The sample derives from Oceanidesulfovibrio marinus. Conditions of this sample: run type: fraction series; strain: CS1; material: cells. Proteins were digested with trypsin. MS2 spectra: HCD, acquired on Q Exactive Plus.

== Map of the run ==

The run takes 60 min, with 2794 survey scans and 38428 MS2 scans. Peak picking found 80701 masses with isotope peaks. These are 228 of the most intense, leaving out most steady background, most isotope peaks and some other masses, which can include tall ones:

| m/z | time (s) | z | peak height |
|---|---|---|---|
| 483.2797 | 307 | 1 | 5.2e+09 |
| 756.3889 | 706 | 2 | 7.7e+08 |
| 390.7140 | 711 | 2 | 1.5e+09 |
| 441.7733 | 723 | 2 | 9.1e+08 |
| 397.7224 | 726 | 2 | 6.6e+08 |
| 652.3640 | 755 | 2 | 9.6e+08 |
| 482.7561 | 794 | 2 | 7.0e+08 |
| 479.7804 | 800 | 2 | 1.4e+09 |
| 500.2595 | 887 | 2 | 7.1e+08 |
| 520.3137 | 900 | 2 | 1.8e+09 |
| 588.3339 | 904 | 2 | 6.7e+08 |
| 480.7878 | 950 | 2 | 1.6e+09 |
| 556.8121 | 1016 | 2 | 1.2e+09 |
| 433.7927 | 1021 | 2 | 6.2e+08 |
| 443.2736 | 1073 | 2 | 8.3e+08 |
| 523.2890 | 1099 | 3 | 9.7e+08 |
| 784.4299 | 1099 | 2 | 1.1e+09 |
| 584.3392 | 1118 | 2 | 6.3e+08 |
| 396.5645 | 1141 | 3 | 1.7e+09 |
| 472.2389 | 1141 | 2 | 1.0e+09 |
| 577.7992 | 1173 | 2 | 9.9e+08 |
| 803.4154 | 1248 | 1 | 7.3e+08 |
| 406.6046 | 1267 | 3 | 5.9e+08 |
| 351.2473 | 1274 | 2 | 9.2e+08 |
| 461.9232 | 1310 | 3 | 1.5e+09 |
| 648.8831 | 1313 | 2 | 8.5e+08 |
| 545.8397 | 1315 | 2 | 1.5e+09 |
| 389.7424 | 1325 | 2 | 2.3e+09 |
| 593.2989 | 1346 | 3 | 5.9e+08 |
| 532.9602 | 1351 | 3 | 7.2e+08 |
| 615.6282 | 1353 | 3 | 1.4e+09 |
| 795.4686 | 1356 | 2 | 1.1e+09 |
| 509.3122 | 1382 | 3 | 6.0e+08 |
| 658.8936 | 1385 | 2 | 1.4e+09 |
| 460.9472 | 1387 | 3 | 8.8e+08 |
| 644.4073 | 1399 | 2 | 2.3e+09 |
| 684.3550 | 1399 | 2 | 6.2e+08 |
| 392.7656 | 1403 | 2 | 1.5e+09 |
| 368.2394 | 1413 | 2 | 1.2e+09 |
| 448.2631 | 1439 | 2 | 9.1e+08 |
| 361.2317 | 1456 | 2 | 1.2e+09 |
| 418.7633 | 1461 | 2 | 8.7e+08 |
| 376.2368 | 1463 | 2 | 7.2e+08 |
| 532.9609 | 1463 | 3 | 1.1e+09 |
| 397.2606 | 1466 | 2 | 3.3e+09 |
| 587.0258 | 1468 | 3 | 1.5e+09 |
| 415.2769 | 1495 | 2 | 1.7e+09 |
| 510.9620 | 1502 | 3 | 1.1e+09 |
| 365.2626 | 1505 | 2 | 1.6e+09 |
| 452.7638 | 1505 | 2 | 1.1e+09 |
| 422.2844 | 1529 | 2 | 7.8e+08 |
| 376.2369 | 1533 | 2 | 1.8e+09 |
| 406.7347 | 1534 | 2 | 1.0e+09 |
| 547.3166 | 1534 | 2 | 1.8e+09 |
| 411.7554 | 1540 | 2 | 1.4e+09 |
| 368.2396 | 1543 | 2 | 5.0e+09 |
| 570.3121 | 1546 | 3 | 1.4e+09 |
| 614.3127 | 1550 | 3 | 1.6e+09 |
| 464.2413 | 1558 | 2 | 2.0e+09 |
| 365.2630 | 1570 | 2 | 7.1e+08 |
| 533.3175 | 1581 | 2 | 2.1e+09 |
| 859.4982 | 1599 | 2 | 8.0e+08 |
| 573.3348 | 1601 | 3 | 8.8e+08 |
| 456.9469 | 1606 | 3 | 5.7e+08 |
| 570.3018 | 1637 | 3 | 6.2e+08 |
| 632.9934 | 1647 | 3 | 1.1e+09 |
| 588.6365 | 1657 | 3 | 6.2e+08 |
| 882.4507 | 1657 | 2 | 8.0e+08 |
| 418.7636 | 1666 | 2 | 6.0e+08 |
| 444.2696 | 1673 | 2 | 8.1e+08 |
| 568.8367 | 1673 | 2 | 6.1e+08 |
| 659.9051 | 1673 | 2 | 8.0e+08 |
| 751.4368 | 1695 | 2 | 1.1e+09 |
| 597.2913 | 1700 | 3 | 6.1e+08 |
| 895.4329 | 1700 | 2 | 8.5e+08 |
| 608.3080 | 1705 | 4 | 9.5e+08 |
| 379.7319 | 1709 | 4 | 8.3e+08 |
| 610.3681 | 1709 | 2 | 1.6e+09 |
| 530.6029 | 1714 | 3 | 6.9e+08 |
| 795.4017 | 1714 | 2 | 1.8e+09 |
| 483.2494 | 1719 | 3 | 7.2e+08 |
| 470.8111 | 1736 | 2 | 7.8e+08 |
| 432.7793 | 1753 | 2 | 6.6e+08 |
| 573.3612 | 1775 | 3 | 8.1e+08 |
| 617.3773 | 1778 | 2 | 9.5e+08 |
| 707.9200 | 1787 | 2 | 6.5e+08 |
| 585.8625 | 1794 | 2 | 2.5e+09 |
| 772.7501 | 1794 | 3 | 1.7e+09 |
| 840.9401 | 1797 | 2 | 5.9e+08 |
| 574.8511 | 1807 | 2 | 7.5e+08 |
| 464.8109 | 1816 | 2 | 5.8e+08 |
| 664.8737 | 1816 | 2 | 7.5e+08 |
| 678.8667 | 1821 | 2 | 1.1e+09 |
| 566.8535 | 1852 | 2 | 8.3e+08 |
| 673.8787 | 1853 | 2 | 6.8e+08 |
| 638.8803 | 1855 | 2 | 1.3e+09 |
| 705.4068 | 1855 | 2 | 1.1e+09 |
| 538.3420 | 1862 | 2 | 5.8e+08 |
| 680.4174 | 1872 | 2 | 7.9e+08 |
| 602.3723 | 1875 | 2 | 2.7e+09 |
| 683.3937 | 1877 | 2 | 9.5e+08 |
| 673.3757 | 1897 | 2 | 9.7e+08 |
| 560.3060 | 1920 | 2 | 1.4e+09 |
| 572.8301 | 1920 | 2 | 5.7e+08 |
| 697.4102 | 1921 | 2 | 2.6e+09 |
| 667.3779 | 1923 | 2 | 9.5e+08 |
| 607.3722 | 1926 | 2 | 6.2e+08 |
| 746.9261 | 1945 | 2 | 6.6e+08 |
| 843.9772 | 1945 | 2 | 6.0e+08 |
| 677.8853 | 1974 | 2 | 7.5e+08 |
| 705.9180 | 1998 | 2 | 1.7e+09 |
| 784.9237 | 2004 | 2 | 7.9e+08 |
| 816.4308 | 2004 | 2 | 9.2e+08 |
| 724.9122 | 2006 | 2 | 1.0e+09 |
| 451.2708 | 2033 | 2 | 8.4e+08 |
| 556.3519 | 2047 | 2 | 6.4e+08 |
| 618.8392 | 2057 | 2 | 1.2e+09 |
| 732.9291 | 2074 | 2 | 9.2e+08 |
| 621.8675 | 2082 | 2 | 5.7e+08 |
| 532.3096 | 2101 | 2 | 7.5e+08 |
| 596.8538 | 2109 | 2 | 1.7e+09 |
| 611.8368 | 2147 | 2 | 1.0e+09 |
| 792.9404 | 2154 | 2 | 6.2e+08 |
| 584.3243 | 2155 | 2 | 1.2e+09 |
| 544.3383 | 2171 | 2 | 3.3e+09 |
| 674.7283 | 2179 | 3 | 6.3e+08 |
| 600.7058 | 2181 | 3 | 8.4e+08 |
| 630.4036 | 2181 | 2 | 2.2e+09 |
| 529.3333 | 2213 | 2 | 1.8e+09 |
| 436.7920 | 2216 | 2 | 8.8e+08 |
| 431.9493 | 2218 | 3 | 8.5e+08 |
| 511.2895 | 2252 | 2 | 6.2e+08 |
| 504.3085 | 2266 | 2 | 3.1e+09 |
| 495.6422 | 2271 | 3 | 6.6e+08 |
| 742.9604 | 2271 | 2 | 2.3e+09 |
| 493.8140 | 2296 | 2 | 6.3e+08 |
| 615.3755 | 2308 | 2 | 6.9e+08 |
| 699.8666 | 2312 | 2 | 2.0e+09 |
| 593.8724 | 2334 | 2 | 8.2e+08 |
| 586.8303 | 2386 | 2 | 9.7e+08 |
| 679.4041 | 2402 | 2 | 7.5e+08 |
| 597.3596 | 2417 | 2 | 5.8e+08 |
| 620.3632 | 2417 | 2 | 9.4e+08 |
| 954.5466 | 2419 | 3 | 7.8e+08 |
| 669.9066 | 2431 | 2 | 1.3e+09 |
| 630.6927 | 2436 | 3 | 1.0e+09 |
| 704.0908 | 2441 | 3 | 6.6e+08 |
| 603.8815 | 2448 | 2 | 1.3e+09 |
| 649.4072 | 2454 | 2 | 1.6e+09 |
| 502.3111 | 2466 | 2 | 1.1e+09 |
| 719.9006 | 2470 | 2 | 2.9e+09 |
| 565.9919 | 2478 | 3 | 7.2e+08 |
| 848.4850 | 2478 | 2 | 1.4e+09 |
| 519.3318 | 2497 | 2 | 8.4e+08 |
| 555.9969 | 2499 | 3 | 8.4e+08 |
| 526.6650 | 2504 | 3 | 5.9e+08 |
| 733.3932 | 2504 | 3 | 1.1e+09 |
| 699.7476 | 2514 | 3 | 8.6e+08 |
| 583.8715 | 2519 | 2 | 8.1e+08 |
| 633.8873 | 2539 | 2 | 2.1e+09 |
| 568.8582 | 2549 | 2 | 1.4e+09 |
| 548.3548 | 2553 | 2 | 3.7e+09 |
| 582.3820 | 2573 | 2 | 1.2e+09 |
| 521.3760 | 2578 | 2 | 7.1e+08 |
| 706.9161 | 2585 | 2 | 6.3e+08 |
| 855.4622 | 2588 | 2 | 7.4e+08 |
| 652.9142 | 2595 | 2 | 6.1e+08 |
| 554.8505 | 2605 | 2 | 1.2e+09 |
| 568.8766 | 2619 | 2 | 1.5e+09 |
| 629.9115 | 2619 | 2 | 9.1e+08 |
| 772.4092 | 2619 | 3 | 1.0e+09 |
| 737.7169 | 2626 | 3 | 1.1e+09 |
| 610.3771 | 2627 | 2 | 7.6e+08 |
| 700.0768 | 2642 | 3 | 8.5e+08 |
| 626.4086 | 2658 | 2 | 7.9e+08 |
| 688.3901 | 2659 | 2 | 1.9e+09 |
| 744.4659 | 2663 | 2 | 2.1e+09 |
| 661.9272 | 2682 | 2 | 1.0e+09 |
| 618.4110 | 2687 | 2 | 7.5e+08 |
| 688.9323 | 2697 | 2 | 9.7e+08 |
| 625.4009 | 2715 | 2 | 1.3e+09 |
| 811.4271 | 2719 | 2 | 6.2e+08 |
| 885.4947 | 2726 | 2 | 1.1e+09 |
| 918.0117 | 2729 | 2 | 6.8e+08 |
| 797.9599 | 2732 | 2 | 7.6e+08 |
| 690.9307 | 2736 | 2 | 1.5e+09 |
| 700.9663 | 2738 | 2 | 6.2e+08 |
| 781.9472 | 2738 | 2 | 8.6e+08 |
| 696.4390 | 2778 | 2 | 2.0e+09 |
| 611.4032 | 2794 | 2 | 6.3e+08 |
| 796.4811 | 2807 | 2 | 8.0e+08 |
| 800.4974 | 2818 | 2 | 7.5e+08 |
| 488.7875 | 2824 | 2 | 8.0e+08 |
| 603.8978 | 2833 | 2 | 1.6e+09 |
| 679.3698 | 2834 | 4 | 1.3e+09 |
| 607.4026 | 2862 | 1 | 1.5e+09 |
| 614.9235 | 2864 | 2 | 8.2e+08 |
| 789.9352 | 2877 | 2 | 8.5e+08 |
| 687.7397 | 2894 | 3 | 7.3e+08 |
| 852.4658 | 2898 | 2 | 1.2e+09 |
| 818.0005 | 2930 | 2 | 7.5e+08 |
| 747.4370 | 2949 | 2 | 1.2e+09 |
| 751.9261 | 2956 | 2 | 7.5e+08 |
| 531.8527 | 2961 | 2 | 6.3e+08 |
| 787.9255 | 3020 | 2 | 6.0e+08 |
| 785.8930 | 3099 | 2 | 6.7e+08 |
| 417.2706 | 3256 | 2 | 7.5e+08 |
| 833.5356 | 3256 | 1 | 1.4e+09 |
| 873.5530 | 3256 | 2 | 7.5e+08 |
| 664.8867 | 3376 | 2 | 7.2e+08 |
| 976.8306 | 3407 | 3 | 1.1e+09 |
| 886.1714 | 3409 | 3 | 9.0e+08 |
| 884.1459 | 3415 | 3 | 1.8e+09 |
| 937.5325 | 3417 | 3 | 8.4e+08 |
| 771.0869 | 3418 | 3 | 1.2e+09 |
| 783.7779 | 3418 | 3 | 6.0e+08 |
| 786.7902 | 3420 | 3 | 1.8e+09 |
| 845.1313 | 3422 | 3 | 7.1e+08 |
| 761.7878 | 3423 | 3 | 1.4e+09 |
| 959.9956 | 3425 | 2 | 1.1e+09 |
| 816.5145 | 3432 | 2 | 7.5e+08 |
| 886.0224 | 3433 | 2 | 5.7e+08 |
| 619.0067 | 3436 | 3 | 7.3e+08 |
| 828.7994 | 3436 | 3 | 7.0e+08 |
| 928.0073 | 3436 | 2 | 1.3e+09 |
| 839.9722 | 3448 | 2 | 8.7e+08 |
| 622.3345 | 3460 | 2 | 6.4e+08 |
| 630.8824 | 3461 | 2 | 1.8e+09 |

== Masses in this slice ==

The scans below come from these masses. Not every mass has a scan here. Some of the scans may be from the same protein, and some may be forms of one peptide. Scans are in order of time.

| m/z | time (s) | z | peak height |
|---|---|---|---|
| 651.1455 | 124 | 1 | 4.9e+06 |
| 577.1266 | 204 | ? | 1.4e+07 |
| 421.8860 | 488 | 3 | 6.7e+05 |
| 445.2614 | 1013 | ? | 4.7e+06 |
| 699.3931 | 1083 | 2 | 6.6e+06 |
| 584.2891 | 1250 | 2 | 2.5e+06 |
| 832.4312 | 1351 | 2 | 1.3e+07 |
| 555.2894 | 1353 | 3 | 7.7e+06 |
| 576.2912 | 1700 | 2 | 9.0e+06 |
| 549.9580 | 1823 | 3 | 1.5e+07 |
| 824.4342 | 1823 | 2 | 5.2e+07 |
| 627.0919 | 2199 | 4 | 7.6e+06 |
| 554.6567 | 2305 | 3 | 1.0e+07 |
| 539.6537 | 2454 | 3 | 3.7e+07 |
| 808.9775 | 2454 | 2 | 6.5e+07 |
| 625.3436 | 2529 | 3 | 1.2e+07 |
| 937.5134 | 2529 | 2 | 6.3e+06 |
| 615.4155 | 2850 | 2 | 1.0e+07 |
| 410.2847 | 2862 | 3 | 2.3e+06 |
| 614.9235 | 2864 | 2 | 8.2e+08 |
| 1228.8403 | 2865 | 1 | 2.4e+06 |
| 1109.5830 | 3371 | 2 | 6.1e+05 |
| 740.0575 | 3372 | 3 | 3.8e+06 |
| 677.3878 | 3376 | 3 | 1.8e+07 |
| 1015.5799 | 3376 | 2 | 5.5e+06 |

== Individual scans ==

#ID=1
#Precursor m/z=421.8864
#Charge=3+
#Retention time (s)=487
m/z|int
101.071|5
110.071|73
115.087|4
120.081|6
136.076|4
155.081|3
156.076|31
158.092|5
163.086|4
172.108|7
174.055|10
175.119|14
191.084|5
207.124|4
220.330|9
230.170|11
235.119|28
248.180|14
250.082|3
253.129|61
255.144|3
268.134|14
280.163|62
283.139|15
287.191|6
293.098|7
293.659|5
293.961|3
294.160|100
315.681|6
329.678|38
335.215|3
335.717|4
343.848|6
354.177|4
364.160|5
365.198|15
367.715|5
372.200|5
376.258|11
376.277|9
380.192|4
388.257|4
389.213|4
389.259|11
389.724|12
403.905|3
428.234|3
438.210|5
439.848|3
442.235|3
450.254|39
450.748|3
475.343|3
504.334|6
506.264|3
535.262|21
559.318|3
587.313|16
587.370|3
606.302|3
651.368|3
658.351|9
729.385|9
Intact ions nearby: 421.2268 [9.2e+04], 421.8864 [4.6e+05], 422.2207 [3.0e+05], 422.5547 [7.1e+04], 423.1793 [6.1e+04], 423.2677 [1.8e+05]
Peptide matches:
#1 (+229.16)-GYHAAPGQPH: 99%
From: Riboflavin biosynthesis protein RibD (ribD, A0ABX6NDG7)
Assignments:
- 101.071: immonium Q
- 110.071: immonium H
- 136.076: immonium Y
- 155.081: int. PG
- 156.076: y1
- 230.170: cleaved tag
- 235.119: y2-18
- 253.129: y2
- 268.134: y5^2+
- 283.139: int. PGQ
- 287.191: b1
- 294.160: b3^2+
- 329.678: b4^2+
- 354.177: int. APGQ
- 364.160: y3-17
- 365.198: b5^2+
- 380.192: int. PGQP
- 438.210: y4
- 442.235: b7^2+
- 450.254: b2
- 506.264: b8^2+
- 535.262: y5
- 559.318: a3
- 587.313: b3
- 606.302: y6
- 658.351: b4
- 729.385: b5

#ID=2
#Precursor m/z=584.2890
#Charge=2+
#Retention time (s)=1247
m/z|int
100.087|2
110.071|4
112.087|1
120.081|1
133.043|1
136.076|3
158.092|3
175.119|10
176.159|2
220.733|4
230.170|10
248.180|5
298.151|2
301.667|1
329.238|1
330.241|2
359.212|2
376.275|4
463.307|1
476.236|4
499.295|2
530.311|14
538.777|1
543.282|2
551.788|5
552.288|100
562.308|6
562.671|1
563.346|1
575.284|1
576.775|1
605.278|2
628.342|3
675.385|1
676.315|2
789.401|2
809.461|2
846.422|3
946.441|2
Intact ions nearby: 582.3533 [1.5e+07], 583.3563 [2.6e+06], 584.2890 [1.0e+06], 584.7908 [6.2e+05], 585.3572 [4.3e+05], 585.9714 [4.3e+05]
Peptide matches:
#1 (+229.16)-MDEALGM(+15.99)R: 90%
From: Riboflavin biosynthesis protein RibD (ribD, A0ABX6NDG7)
Assignments:
- 112.087: immonium R-17
- 158.092: y1-17
- 175.119: y1
- 230.170: cleaved tag
- 476.236: b2
- 499.295: y5-64
- 552.288: precursor-64^2+
- 575.284: precursor-18^2+
- 605.278: b3
- 628.342: y6-64
- 676.315: b4
- 789.401: b5
- 846.422: b6

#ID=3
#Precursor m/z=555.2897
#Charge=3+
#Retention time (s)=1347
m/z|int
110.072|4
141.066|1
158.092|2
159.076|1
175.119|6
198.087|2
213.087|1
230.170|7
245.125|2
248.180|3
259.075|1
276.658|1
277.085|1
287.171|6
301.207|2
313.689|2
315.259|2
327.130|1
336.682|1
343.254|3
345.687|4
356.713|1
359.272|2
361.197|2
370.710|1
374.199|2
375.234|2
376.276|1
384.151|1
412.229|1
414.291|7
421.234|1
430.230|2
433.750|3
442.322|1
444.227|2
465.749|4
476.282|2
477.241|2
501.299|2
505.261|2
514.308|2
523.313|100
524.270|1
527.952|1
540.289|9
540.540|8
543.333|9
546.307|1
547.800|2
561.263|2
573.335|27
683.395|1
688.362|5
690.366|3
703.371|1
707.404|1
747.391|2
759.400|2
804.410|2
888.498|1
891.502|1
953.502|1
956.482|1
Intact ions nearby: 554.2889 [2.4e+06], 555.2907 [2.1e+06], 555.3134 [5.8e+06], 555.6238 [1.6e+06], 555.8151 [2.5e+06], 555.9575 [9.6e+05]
Peptide matches:
#1 (+229.16)-AIEM(+15.99)GGTADPTSIR: 99%
From: ABC transporter substrate-binding protein (E8L03_09815, A0ABX6NHM9)
Assignments:
- 158.092: y1-17
- 175.119: y1
- 230.170: cleaved tag
- 287.171: y5^2+
- 301.207: b1
- 375.234: y3
- 414.291: b2
- 476.282: y4
- 543.333: b3
- 561.263: y11^2+
- 573.335: y5
- 683.395: b5-64
- 688.362: y6
- 690.366: b4
- 747.391: b5
- 759.400: y7
- 804.410: b6
- 956.482: y10-18

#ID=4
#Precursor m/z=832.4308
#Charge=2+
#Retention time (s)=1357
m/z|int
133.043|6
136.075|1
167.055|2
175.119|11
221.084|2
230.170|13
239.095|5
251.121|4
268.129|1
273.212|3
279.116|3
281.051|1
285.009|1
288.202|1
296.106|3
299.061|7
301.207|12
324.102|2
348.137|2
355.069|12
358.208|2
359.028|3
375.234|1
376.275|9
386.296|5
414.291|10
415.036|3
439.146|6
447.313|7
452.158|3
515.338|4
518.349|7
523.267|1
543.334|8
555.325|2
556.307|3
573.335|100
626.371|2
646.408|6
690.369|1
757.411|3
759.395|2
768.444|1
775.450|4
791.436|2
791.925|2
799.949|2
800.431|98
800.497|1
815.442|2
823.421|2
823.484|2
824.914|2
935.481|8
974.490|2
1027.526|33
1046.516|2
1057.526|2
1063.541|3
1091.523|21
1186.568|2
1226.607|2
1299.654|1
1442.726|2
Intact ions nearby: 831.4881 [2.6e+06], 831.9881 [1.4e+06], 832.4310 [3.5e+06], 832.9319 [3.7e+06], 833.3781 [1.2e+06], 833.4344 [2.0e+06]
The same neutral mass as scan 3, in a different charge state and at about the same time. The peaks in common include that scan's b1, b2, b3, b4, y1, y3, y5 and y7.
Peptide matches:
#1 (+229.16)-AIEM(+15.99)GGTADPTSIR: 99%
From: ABC transporter substrate-binding protein (E8L03_09815, A0ABX6NHM9)
Assignments:
- 175.119: y1
- 230.170: cleaved tag
- 273.212: a1
- 288.202: y2
- 301.207: b1
- 358.208: y3-17
- 375.234: y3
- 386.296: a2
- 414.291: b2
- 515.338: a3
- 543.334: b3
- 555.325: y5-18
- 556.307: y5-17
- 573.335: y5
- 626.371: b4-64
- 690.369: b4
- 759.395: y7
- 800.431: precursor-64^2+
- 823.421: precursor-18^2+
- 974.490: y10
- 1027.526: b9-64
- 1057.526: y11-64
- 1091.523: b9
- 1186.568: y12-64
- 1299.654: y13-64

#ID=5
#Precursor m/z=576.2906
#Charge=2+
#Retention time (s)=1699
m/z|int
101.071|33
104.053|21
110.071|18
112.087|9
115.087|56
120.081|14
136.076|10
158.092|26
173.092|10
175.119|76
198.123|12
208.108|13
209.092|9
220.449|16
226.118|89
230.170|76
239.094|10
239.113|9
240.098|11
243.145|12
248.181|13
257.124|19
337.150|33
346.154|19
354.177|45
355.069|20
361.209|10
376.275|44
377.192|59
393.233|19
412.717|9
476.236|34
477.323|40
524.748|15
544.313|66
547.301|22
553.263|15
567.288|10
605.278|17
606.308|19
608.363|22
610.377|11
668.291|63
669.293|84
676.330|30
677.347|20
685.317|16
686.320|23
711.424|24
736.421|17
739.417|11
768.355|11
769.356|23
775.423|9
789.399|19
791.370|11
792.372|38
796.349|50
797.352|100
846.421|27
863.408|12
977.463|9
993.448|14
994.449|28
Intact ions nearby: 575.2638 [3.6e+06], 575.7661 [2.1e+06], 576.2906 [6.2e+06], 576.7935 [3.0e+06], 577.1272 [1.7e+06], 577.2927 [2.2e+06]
Against scan 2, the neutral mass is about 16.00 Da lighter. The peaks in common include that scan's b2, b3, b5, b6 and y1.
Peptide matches:
#1 (+229.16)-MDEALGMR: 99%
From: Riboflavin biosynthesis protein RibD (ribD, A0ABX6NDG7)
Assignments:
- 104.053: immonium M
- 112.087: immonium R-17
- 158.092: y1-17
- 175.119: y1
- 230.170: cleaved tag
- 346.154: y3-17
- 361.209: b1
- 476.236: b2
- 547.301: y5
- 567.288: precursor-18^2+
- 605.278: b3
- 789.399: b5
- 791.370: y7
- 846.421: b6
- 977.463: b7

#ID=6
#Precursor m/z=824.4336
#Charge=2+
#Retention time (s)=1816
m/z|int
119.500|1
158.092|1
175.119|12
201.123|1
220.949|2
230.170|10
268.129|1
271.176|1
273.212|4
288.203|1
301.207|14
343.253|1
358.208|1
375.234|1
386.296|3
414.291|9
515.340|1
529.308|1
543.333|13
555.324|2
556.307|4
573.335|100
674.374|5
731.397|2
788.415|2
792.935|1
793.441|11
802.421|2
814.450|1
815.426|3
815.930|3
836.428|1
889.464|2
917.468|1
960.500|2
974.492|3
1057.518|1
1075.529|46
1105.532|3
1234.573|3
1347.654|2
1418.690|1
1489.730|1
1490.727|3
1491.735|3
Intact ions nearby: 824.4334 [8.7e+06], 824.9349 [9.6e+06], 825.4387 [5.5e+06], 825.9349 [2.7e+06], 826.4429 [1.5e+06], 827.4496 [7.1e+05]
Against scan 4, this peptide measures about 15.99 Da lighter. Recurring here: scan 4's b1, b2, b3, y1, y2, y3, y5 and y10. Moved by the same mass: scan 4's b4 to 674.374, b9 to 1075.529.
Peptide matches:
#1 (+229.16)-AIEMGGTADPTSIR: 99%
From: ABC transporter substrate-binding protein (E8L03_09815, A0ABX6NHM9)
Assignments:
- 158.092: y1-17
- 175.119: y1
- 201.123: int. SI
- 230.170: cleaved tag
- 271.176: y2-17
- 273.212: a1
- 288.203: y2
- 301.207: b1
- 358.208: y3-17
- 375.234: y3
- 386.296: a2
- 414.291: b2
- 515.340: a3
- 543.333: b3
- 555.324: y5-18
- 556.307: y5-17
- 573.335: y5
- 674.374: b4
- 731.397: b5
- 788.415: b6
- 815.426: precursor-18^2+
- 815.930: precursor-18^2+ iso1
- 889.464: b7
- 917.468: y9
- 960.500: b8
- 974.492: y10
- 1057.518: b9-18
- 1075.529: b9
- 1105.532: y11
- 1234.573: y12
- 1347.654: y13

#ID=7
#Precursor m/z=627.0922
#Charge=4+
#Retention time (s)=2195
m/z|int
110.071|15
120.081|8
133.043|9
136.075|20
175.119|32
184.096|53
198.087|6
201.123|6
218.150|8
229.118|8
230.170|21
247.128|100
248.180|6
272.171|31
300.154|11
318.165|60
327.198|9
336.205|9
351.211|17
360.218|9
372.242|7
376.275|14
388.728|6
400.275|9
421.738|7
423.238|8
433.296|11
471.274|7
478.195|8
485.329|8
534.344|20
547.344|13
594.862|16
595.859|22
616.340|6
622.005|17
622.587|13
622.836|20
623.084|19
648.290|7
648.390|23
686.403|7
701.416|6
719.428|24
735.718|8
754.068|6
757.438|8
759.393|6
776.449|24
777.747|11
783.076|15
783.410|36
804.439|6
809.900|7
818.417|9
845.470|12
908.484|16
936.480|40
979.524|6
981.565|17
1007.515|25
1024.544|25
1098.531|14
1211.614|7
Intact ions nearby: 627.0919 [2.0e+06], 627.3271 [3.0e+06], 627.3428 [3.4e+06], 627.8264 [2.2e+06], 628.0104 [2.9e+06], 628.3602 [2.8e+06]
Peptide matches: no peptide assigned

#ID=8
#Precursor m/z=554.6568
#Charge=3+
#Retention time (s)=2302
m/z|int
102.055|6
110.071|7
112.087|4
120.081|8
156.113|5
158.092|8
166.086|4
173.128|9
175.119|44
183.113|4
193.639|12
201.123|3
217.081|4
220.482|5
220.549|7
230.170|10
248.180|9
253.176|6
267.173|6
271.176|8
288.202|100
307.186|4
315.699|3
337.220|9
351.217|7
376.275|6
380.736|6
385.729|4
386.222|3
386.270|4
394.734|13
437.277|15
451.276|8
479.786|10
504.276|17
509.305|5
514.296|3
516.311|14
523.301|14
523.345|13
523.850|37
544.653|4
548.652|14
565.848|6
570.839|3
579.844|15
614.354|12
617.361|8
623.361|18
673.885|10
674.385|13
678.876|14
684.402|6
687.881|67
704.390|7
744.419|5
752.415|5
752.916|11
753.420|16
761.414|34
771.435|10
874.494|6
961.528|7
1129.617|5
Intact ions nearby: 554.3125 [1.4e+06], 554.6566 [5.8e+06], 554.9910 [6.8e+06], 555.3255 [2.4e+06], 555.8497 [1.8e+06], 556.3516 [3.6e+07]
Peptide matches:
#1 (+229.16)-RFPASLGSLSEIR: 99%
From: ATP-binding protein (E8L03_08515, A0ABX6NEC8)
Assignments:
- 102.055: immonium E
- 112.087: immonium R-17
- 120.081: immonium F
- 158.092: y1-17
- 173.128: int. SL-28
- 175.119: y1
- 183.113: int. SL-18
- 193.639: b1^2+
- 201.123: int. SL
- 217.081: int. SE
- 230.170: cleaved tag
- 267.173: b2^2+
- 271.176: y2-17
- 288.202: y2
- 307.186: b3-17^2+
- 315.699: b3^2+
- 351.217: b4^2+
- 385.729: b5-18^2+
- 386.222: b5-17^2+
- 386.270: b1
- 394.734: b5^2+
- 451.276: b6^2+
- 479.786: b7^2+
- 504.276: y4
- 514.296: b8-18^2+
- 516.311: b2-17
- 523.301: b8^2+
- 548.652: precursor-18^3+
- 570.839: b9-18^2+
- 579.844: b9^2+
- 614.354: b10-18^2+
- 617.361: y5
- 623.361: b10^2+
- 678.876: b11-18^2+
- 684.402: b4-17
- 687.881: b11^2+
- 704.390: y6
- 744.419: b12^2+
- 761.414: y7
- 771.435: b5-17
- 874.494: y8
- 961.528: y9
- 1129.617: y11

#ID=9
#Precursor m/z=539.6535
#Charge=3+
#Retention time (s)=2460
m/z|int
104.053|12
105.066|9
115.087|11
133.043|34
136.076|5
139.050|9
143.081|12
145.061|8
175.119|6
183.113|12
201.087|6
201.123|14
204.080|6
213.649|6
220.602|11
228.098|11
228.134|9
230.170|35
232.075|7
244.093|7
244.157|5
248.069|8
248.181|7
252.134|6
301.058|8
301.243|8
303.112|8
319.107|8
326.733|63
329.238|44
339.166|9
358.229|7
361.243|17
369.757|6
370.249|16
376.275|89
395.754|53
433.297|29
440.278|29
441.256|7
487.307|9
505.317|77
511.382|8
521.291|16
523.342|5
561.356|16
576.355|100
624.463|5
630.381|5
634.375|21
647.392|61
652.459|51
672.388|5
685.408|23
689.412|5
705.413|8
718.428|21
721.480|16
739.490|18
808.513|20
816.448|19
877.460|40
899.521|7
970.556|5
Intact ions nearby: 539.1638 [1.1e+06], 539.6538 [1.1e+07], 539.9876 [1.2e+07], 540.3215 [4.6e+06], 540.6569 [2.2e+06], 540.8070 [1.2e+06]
Peptide matches:
#1 (+229.16)-VPLISC(+57.02)AAAEK(+229.16): 99%
From: ABC transporter substrate-binding protein (E8L03_09815, A0ABX6NHM9)
Assignments:
- 115.087: int. AA-28
- 133.043: immonium C(cam)
- 143.081: int. AA
- 183.113: int. IS-18
- 201.087: int. AE
- 201.123: int. IS
- 204.080: int. C(+57.02)A-28
- 230.170: cleaved tag
- 232.075: int. C(+57.02)A
- 244.157: y2-18^2+
- 248.069: int. SC(+57.02)
- 301.243: a1
- 303.112: int. C(+57.02)AA
- 319.107: int. SC(+57.02)A
- 329.238: b1
- 376.275: y1
- 487.307: y2-18
- 505.317: y2
- 511.382: a3
- 576.355: y3
- 624.463: a4
- 647.392: y4
- 652.459: b4
- 718.428: y5
- 721.480: b5-18
- 739.490: b5
- 899.521: b6
- 970.556: b7

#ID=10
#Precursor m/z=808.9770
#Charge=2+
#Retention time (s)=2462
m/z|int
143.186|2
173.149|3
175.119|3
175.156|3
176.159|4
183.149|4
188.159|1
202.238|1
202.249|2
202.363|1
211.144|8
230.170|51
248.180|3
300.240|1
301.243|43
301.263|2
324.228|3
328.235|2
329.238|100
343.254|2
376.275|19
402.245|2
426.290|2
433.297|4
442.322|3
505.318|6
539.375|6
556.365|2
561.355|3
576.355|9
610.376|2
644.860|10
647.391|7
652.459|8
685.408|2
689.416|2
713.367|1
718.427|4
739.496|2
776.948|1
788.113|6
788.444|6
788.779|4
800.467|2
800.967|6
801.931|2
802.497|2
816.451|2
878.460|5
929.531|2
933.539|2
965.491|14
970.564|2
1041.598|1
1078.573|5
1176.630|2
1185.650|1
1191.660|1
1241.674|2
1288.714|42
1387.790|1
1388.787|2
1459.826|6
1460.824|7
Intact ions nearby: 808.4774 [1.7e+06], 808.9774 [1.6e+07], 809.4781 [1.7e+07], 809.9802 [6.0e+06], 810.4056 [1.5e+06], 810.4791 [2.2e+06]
Same neutral mass as scan 9, at another charge and at about the same time. The peaks in common include scan 9's b4, b5, b7, y1, y2, y3, y4 and y5.
Peptide matches:
#1 (+229.16)-VPLISC(+57.02)AAAEK(+229.16): 99%
From: ABC transporter substrate-binding protein (E8L03_09815, A0ABX6NHM9)
Assignments:
- 183.149: int. PL-28
- 211.144: int. PL
- 230.170: cleaved tag
- 301.243: a1
- 324.228: int. PLI
- 329.238: b1
- 376.275: y1
- 426.290: b2
- 505.318: y2
- 539.375: b3
- 576.355: y3
- 644.860: y10^2+
- 647.391: y4
- 652.459: b4
- 718.427: y5
- 739.496: b5
- 800.467: precursor-17^2+
- 878.460: y6
- 965.491: y7
- 970.564: b7
- 1041.598: b8
- 1078.573: y8
- 1191.660: y9
- 1241.674: b10
- 1288.714: y10

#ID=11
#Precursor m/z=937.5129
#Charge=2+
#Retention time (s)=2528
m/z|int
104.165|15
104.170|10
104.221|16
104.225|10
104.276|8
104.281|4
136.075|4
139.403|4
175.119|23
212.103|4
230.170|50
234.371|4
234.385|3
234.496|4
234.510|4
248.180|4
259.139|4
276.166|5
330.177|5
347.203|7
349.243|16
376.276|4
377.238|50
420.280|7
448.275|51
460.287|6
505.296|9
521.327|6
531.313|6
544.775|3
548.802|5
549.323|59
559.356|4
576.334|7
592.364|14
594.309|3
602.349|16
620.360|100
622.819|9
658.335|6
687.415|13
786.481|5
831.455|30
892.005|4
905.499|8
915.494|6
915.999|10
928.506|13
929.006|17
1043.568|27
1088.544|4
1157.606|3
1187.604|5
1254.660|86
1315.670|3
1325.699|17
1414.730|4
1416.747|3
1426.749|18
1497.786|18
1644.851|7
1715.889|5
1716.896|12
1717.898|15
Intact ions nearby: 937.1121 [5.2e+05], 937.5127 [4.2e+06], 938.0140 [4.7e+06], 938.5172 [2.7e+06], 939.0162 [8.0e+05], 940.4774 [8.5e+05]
Peptide matches:
#1 (+229.16)-FATAPNPC(+57.02)VGAVLATR: 99%
From: Riboflavin biosynthesis protein RibD (ribD, A0ABX6NDG7)
Assignments:
- 175.119: y1
- 212.103: int. PN
- 230.170: cleaved tag
- 259.139: y2-17
- 276.166: y2
- 330.177: y3-17
- 347.203: y3
- 349.243: a1
- 377.238: b1
- 420.280: a2
- 448.275: b2
- 460.287: y4
- 521.327: a3
- 531.313: b3-18
- 549.323: b3
- 559.356: y5
- 592.364: a4
- 602.349: b4-18
- 620.360: b4
- 687.415: y7
- 786.481: y8
- 831.455: b6
- 928.506: b7
- 929.006: precursor-17^2+
- 1043.568: y10
- 1088.544: b8
- 1157.606: y11
- 1187.604: b9
- 1254.660: y12
- 1315.670: b11
- 1325.699: y13
- 1414.730: b12
- 1426.749: y14
- 1497.786: y15

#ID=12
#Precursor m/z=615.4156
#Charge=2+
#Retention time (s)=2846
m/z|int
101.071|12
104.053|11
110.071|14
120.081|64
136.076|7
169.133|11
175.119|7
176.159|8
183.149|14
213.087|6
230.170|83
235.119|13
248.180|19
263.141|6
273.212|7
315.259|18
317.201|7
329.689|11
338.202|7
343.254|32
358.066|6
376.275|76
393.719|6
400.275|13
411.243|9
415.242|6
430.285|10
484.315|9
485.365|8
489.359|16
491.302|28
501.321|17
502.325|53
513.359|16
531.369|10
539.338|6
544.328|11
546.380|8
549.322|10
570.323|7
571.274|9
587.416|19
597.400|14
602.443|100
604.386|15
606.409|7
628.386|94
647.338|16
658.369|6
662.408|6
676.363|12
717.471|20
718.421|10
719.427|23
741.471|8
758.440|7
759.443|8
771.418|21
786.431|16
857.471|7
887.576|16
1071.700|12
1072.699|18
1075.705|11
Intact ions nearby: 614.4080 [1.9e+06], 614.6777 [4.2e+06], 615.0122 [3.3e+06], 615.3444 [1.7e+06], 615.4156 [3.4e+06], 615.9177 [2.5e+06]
Peptide matches:
#1 (+229.16)-IGLN(+0.98)LIK(+229.16): 99%
From: DNA-binding protein (DQK91_06515, A0A6P1ZJR2)
Assignments:
- 230.170: cleaved tag
- 315.259: a1
- 343.254: b1
- 376.275: y1
- 400.275: b2
- 485.365: a3
- 489.359: y2
- 513.359: b3
- 602.443: y3
- 606.409: precursor-18^2+
- 628.386: b4
- 717.471: y4
- 741.471: b5
- 887.576: y6

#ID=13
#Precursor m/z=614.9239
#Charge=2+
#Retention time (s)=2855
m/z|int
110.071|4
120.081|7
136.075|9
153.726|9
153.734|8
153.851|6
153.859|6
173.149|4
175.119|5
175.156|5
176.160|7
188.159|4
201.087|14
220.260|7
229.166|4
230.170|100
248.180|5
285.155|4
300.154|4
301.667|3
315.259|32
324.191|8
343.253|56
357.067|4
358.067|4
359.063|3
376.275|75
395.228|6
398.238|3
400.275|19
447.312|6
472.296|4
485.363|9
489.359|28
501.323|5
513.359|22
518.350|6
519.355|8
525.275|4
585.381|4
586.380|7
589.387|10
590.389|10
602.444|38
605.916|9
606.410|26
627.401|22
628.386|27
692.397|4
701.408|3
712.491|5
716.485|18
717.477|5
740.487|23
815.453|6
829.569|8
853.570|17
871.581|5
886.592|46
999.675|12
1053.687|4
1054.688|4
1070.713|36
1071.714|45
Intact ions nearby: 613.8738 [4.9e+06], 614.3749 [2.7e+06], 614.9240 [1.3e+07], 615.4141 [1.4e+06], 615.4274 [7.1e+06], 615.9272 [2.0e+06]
Compared with scan 12, this peptide measures about 0.98 Da lighter. Recurring here: that scan's b1, b2, b3, y1, y2 and y3. Shifted by that mass: that scan's b4 to 627.401, b5 to 740.487, y4 to 716.485, y6 to 886.592.
Peptide matches:
#1 (+229.16)-IGLNLIK(+229.16): 99%
From: DNA-binding protein (DQK91_06515, A0A6P1ZJR2)
Assignments:
- 230.170: cleaved tag
- 285.155: int. GLN
- 315.259: a1
- 343.253: b1
- 376.275: y1
- 398.238: int. GLNL
- 400.275: b2
- 485.363: a3
- 489.359: y2
- 513.359: b3
- 602.444: y3
- 605.916: precursor-18^2+
- 606.410: precursor-17^2+
- 627.401: b4
- 712.491: a5
- 716.485: y4
- 740.487: b5
- 829.569: y5
- 853.570: b6
- 886.592: y6

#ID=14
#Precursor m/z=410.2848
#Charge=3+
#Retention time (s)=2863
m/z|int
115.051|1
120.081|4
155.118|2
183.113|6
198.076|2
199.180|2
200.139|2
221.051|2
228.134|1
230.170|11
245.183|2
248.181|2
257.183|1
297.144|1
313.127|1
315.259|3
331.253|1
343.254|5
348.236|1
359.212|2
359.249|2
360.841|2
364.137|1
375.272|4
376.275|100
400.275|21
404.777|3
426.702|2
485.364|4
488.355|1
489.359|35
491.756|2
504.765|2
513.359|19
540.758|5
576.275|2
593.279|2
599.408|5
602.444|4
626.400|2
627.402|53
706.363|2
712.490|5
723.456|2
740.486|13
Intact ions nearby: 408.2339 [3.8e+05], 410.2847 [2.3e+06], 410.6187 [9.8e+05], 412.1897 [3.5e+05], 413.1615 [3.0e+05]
Same neutral mass as scan 13, at another charge and at about the same time. Shared peaks include scan 13's b1, b2, b3, b4, b5, y1, y2 and y3.
Peptide matches:
#1 (+229.16)-IGLNLIK(+229.16): 99%
From: DNA-binding protein (DQK91_06515, A0A6P1ZJR2)
Assignments:
- 200.139: int. LN-28
- 228.134: int. LN
- 230.170: cleaved tag
- 245.183: y2^2+
- 315.259: a1
- 343.254: b1
- 359.249: y1-17
- 376.275: y1
- 400.275: b2
- 485.364: a3
- 489.359: y2
- 513.359: b3
- 599.408: a4
- 602.444: y3
- 627.402: b4
- 712.490: a5
- 723.456: b5-17
- 740.486: b5

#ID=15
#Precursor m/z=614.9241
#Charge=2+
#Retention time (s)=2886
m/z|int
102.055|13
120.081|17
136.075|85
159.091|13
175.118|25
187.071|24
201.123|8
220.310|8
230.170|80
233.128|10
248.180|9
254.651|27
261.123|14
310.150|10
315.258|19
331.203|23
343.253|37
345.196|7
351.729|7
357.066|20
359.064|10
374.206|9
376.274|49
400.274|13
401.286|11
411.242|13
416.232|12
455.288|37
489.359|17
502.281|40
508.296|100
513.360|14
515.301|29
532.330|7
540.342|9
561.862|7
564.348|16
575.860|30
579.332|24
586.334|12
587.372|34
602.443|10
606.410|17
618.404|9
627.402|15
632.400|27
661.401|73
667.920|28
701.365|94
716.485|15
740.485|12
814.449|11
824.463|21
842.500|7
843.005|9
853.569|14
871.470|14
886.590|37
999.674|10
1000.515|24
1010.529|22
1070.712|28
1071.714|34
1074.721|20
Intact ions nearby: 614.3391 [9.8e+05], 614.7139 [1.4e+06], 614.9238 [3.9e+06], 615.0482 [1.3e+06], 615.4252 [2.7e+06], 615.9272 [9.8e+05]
The same precursor as scan 13. Recurring here: scan 13's b4, b5, b6, y1, y2, y3, y4 and y6.
Peptide matches:
#1 (+229.16)-IGLNLIK(+229.16): 99%
From: DNA-binding protein (DQK91_06515, A0A6P1ZJR2)
Assignments:
- 230.170: cleaved tag
- 315.258: a1
- 343.253: b1
- 376.274: y1
- 400.274: b2
- 489.359: y2
- 513.360: b3
- 602.443: y3
- 606.410: precursor-17^2+
- 627.402: b4
- 716.485: y4
- 740.485: b5
- 853.569: b6
- 886.590: y6

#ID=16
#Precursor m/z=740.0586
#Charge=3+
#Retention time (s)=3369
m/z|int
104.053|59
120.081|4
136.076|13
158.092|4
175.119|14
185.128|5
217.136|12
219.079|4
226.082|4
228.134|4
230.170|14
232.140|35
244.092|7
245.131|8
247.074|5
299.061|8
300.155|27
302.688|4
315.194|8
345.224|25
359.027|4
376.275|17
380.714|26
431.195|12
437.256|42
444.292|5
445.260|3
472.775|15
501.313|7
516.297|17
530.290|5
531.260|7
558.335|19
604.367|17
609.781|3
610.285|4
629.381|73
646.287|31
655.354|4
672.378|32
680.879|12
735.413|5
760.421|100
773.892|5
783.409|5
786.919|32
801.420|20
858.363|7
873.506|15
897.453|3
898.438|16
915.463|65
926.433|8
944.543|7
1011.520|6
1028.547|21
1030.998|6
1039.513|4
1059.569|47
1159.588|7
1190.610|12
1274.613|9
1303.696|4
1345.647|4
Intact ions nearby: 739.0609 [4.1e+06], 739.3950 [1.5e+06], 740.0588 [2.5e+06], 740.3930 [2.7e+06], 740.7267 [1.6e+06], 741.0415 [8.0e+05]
Peptide matches:
#1 (+229.16)-NTALMLADMINENGGVLGR: 99%
From: ABC transporter substrate-binding protein (E8L03_09815, A0ABX6NHM9)
Assignments:
- 104.053: immonium M
- 158.092: y1-17
- 175.119: y1
- 185.128: int. AL
- 217.136: int. LM-28
- 219.079: int. DM-28
- 226.082: int. NE-18
- 228.134: int. IN
- 230.170: cleaved tag
- 232.140: y2
- 244.092: int. NE
- 245.131: int. LM
- 247.074: int. DM
- 300.155: int. LAD
- 345.224: y3
- 431.195: int. MLAD
- 444.292: y4
- 445.260: b2
- 501.313: y5
- 516.297: b3
- 558.335: y6
- 629.381: b4
- 655.354: y7-17
- 672.378: y7
- 760.421: b5
- 783.409: y8-18
- 801.420: y8
- 873.506: b6
- 897.453: y9-18
- 898.438: y9-17
- 915.463: y9
- 944.543: b7
- 1011.520: y10-17
- 1028.547: y10
- 1059.569: b8
- 1159.588: y11
- 1190.610: b9
- 1274.613: y12
- 1303.696: b10
- 1345.647: y13

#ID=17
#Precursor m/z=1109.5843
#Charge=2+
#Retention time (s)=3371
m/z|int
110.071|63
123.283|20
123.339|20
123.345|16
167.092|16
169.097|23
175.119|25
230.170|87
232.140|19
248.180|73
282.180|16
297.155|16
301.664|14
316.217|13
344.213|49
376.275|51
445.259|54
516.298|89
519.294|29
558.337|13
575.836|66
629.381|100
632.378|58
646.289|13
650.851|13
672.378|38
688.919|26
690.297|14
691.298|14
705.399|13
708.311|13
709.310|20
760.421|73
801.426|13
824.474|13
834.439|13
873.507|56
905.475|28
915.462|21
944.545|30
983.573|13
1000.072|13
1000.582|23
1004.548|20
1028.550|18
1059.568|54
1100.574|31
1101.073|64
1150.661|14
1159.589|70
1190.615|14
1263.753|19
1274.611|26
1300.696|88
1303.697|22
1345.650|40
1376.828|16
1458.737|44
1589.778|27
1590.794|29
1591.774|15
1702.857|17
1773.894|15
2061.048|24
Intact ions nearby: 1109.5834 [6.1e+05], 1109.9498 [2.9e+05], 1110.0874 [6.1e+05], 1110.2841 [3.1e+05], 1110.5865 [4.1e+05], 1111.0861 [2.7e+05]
Same neutral mass as scan 16, in a different charge state and at about the same time. The peaks in common include that scan's y6, y7, y8, y9, y10, y11, y12 and y13.
Peptide matches:
#1 (+229.16)-NTALMLADMINENGGVLGR: 99%
From: ABC transporter substrate-binding protein (E8L03_09815, A0ABX6NHM9)
Assignments:
- 175.119: y1
- 230.170: cleaved tag
- 232.140: y2
- 316.217: a1
- 344.213: b1
- 445.259: b2
- 516.298: b3
- 558.337: y6
- 629.381: b4
- 672.378: y7
- 760.421: b5
- 801.426: y8
- 873.507: b6
- 915.462: y9
- 944.545: b7
- 1028.550: y10
- 1059.568: b8
- 1100.574: precursor-18^2+
- 1101.073: precursor-17^2+
- 1159.589: y11
- 1190.615: b9
- 1274.611: y12
- 1303.697: b10
- 1345.650: y13
- 1458.737: y14
- 1589.778: y15
- 1590.794: y15 iso1
- 1702.857: y16
- 1773.894: y17

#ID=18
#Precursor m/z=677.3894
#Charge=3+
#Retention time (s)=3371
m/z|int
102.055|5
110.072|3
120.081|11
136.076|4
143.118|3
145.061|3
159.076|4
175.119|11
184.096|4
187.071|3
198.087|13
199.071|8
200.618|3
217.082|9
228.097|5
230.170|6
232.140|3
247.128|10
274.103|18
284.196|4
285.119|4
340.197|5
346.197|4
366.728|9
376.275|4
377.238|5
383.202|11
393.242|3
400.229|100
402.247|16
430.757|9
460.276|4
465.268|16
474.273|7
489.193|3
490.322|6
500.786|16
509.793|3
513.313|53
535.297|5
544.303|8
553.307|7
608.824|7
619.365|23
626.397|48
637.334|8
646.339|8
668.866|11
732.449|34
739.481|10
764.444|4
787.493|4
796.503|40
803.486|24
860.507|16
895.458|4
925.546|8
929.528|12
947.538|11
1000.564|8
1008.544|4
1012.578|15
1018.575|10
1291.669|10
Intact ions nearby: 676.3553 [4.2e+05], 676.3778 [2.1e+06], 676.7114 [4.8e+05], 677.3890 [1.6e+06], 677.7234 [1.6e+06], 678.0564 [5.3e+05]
Peptide matches:
#1 (+229.16)-FIELAGSASEGLLLPAGR: 99%
From: ABC transporter substrate-binding protein (E8L03_09815, A0ABX6NHM9)
Assignments:
- 102.055: immonium E
- 120.081: immonium F
- 145.061: int. GS
- 159.076: int. SA
- 175.119: y1
- 187.071: int. EG
- 199.071: int. SE-18
- 200.618: y4^2+
- 217.082: int. SE
- 230.170: cleaved tag
- 232.140: y2
- 274.103: int. SEG
- 284.196: int. GLL
- 377.238: b1
- 383.202: y4-17
- 400.229: y4
- 490.322: b2
- 513.313: y5
- 619.365: b3
- 626.397: y6
- 732.449: b4
- 739.481: y7
- 796.503: y8
- 803.486: b5
- 860.507: b6
- 925.546: y9
- 929.528: b7-18
- 947.538: b7
- 1000.564: b8-18
- 1012.578: y10
- 1018.575: b8
- 1291.669: b11

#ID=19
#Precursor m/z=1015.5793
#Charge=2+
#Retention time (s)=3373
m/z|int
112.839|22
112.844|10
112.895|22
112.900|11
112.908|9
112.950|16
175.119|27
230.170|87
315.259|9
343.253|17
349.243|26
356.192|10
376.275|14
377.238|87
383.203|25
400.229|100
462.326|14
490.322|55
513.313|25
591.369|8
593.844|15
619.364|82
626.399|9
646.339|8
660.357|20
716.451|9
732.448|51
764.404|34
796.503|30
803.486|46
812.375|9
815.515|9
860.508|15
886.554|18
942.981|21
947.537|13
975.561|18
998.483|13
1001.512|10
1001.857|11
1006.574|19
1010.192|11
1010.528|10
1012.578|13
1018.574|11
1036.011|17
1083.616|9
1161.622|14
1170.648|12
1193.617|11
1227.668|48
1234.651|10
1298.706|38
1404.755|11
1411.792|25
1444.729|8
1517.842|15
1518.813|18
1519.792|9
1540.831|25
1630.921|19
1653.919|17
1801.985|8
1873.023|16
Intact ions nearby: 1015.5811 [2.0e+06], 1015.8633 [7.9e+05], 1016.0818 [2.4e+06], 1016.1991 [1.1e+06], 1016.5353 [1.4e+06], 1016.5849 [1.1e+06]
The same neutral mass as scan 18, in a different charge state and at about the same time. Recurring here: that scan's b7, b8, y1, y4, y5, y6, y8 and y10.
Peptide matches:
#1 (+229.16)-FIELAGSASEGLLLPAGR: 99%
From: ABC transporter substrate-binding protein (E8L03_09815, A0ABX6NHM9)
Assignments:
- 175.119: y1
- 230.170: cleaved tag
- 349.243: a1
- 377.238: b1
- 383.203: y4-17
- 400.229: y4
- 462.326: a2
- 490.322: b2
- 513.313: y5
- 591.369: a3
- 619.364: b3
- 626.399: y6
- 732.448: b4
- 796.503: y8
- 803.486: b5
- 860.508: b6
- 947.537: b7
- 1006.574: precursor-18^2+
- 1012.578: y10
- 1018.574: b8
- 1083.616: y11
- 1170.648: y12
- 1227.668: y13
- 1234.651: b10
- 1298.706: y14
- 1404.755: b12
- 1411.792: y15
- 1517.842: b13
- 1540.831: y16
- 1630.921: b14
- 1653.919: y17

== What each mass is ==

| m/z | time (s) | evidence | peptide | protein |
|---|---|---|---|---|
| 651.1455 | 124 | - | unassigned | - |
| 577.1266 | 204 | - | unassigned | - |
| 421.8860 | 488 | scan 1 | (+229.16)-GYHAAPGQPH | ribD |
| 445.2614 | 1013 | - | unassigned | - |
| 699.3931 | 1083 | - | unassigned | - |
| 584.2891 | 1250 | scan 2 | (+229.16)-MDEALGM(+15.99)R | ribD |
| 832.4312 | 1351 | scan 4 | (+229.16)-AIEM(+15.99)GGTADPTSIR | ABC transporter substrate-binding protein (A0ABX6NHM9) |
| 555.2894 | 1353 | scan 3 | (+229.16)-AIEM(+15.99)GGTADPTSIR | ABC transporter substrate-binding protein (A0ABX6NHM9) |
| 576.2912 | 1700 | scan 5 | (+229.16)-MDEALGMR | ribD |
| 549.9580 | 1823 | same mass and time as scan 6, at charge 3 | (+229.16)-AIEMGGTADPTSIR | ABC transporter substrate-binding protein (A0ABX6NHM9) |
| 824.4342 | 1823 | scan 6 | (+229.16)-AIEMGGTADPTSIR | ABC transporter substrate-binding protein (A0ABX6NHM9) |
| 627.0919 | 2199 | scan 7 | unassigned | - |
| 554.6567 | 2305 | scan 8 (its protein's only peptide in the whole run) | (+229.16)-RFPASLGSLSEIR | ATP-binding protein (A0ABX6NEC8) (rests on one peptide) |
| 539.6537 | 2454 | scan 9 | (+229.16)-VPLISC(+57.02)AAAEK(+229.16) | ABC transporter substrate-binding protein (A0ABX6NHM9) |
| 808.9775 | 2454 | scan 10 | (+229.16)-VPLISC(+57.02)AAAEK(+229.16) | ABC transporter substrate-binding protein (A0ABX6NHM9) |
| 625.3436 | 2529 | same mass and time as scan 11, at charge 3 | (+229.16)-FATAPNPC(+57.02)VGAVLATR | ribD |
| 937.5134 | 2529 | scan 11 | (+229.16)-FATAPNPC(+57.02)VGAVLATR | ribD |
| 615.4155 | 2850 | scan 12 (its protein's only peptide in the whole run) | (+229.16)-IGLN(+0.98)LIK(+229.16) | DNA-binding protein (A0A6P1ZJR2) (rests on one peptide) |
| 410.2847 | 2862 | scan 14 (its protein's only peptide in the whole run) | (+229.16)-IGLNLIK(+229.16) | DNA-binding protein (A0A6P1ZJR2) (rests on one peptide) |
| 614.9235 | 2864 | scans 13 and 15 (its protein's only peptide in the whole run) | (+229.16)-IGLNLIK(+229.16) | DNA-binding protein (A0A6P1ZJR2) (rests on one peptide) |
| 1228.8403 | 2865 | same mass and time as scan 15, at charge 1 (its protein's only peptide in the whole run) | (+229.16)-IGLNLIK(+229.16) | DNA-binding protein (A0A6P1ZJR2) (rests on one peptide) |
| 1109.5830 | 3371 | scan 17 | (+229.16)-NTALMLADMINENGGVLGR | ABC transporter substrate-binding protein (A0ABX6NHM9) |
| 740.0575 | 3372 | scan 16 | (+229.16)-NTALMLADMINENGGVLGR | ABC transporter substrate-binding protein (A0ABX6NHM9) |
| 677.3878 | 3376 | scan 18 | (+229.16)-FIELAGSASEGLLLPAGR | ABC transporter substrate-binding protein (A0ABX6NHM9) |
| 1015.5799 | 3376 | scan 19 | (+229.16)-FIELAGSASEGLLLPAGR | ABC transporter substrate-binding protein (A0ABX6NHM9) |

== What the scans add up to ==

- Scans 1, 2, 5 and 11: 3 peptides of Riboflavin biosynthesis protein RibD (ribD, A0ABX6NDG7). These scans cover residues 40-55, 62-71 and 374-381 of its 401 residues.
- Scans 3, 4, 6, 9, 10, 16, 17, 18 and 19: 4 peptides of ABC transporter substrate-binding protein (E8L03_09815, A0ABX6NHM9). These scans cover residues 46-64, 117-127, 254-271 and 320-333 of its 378 residues.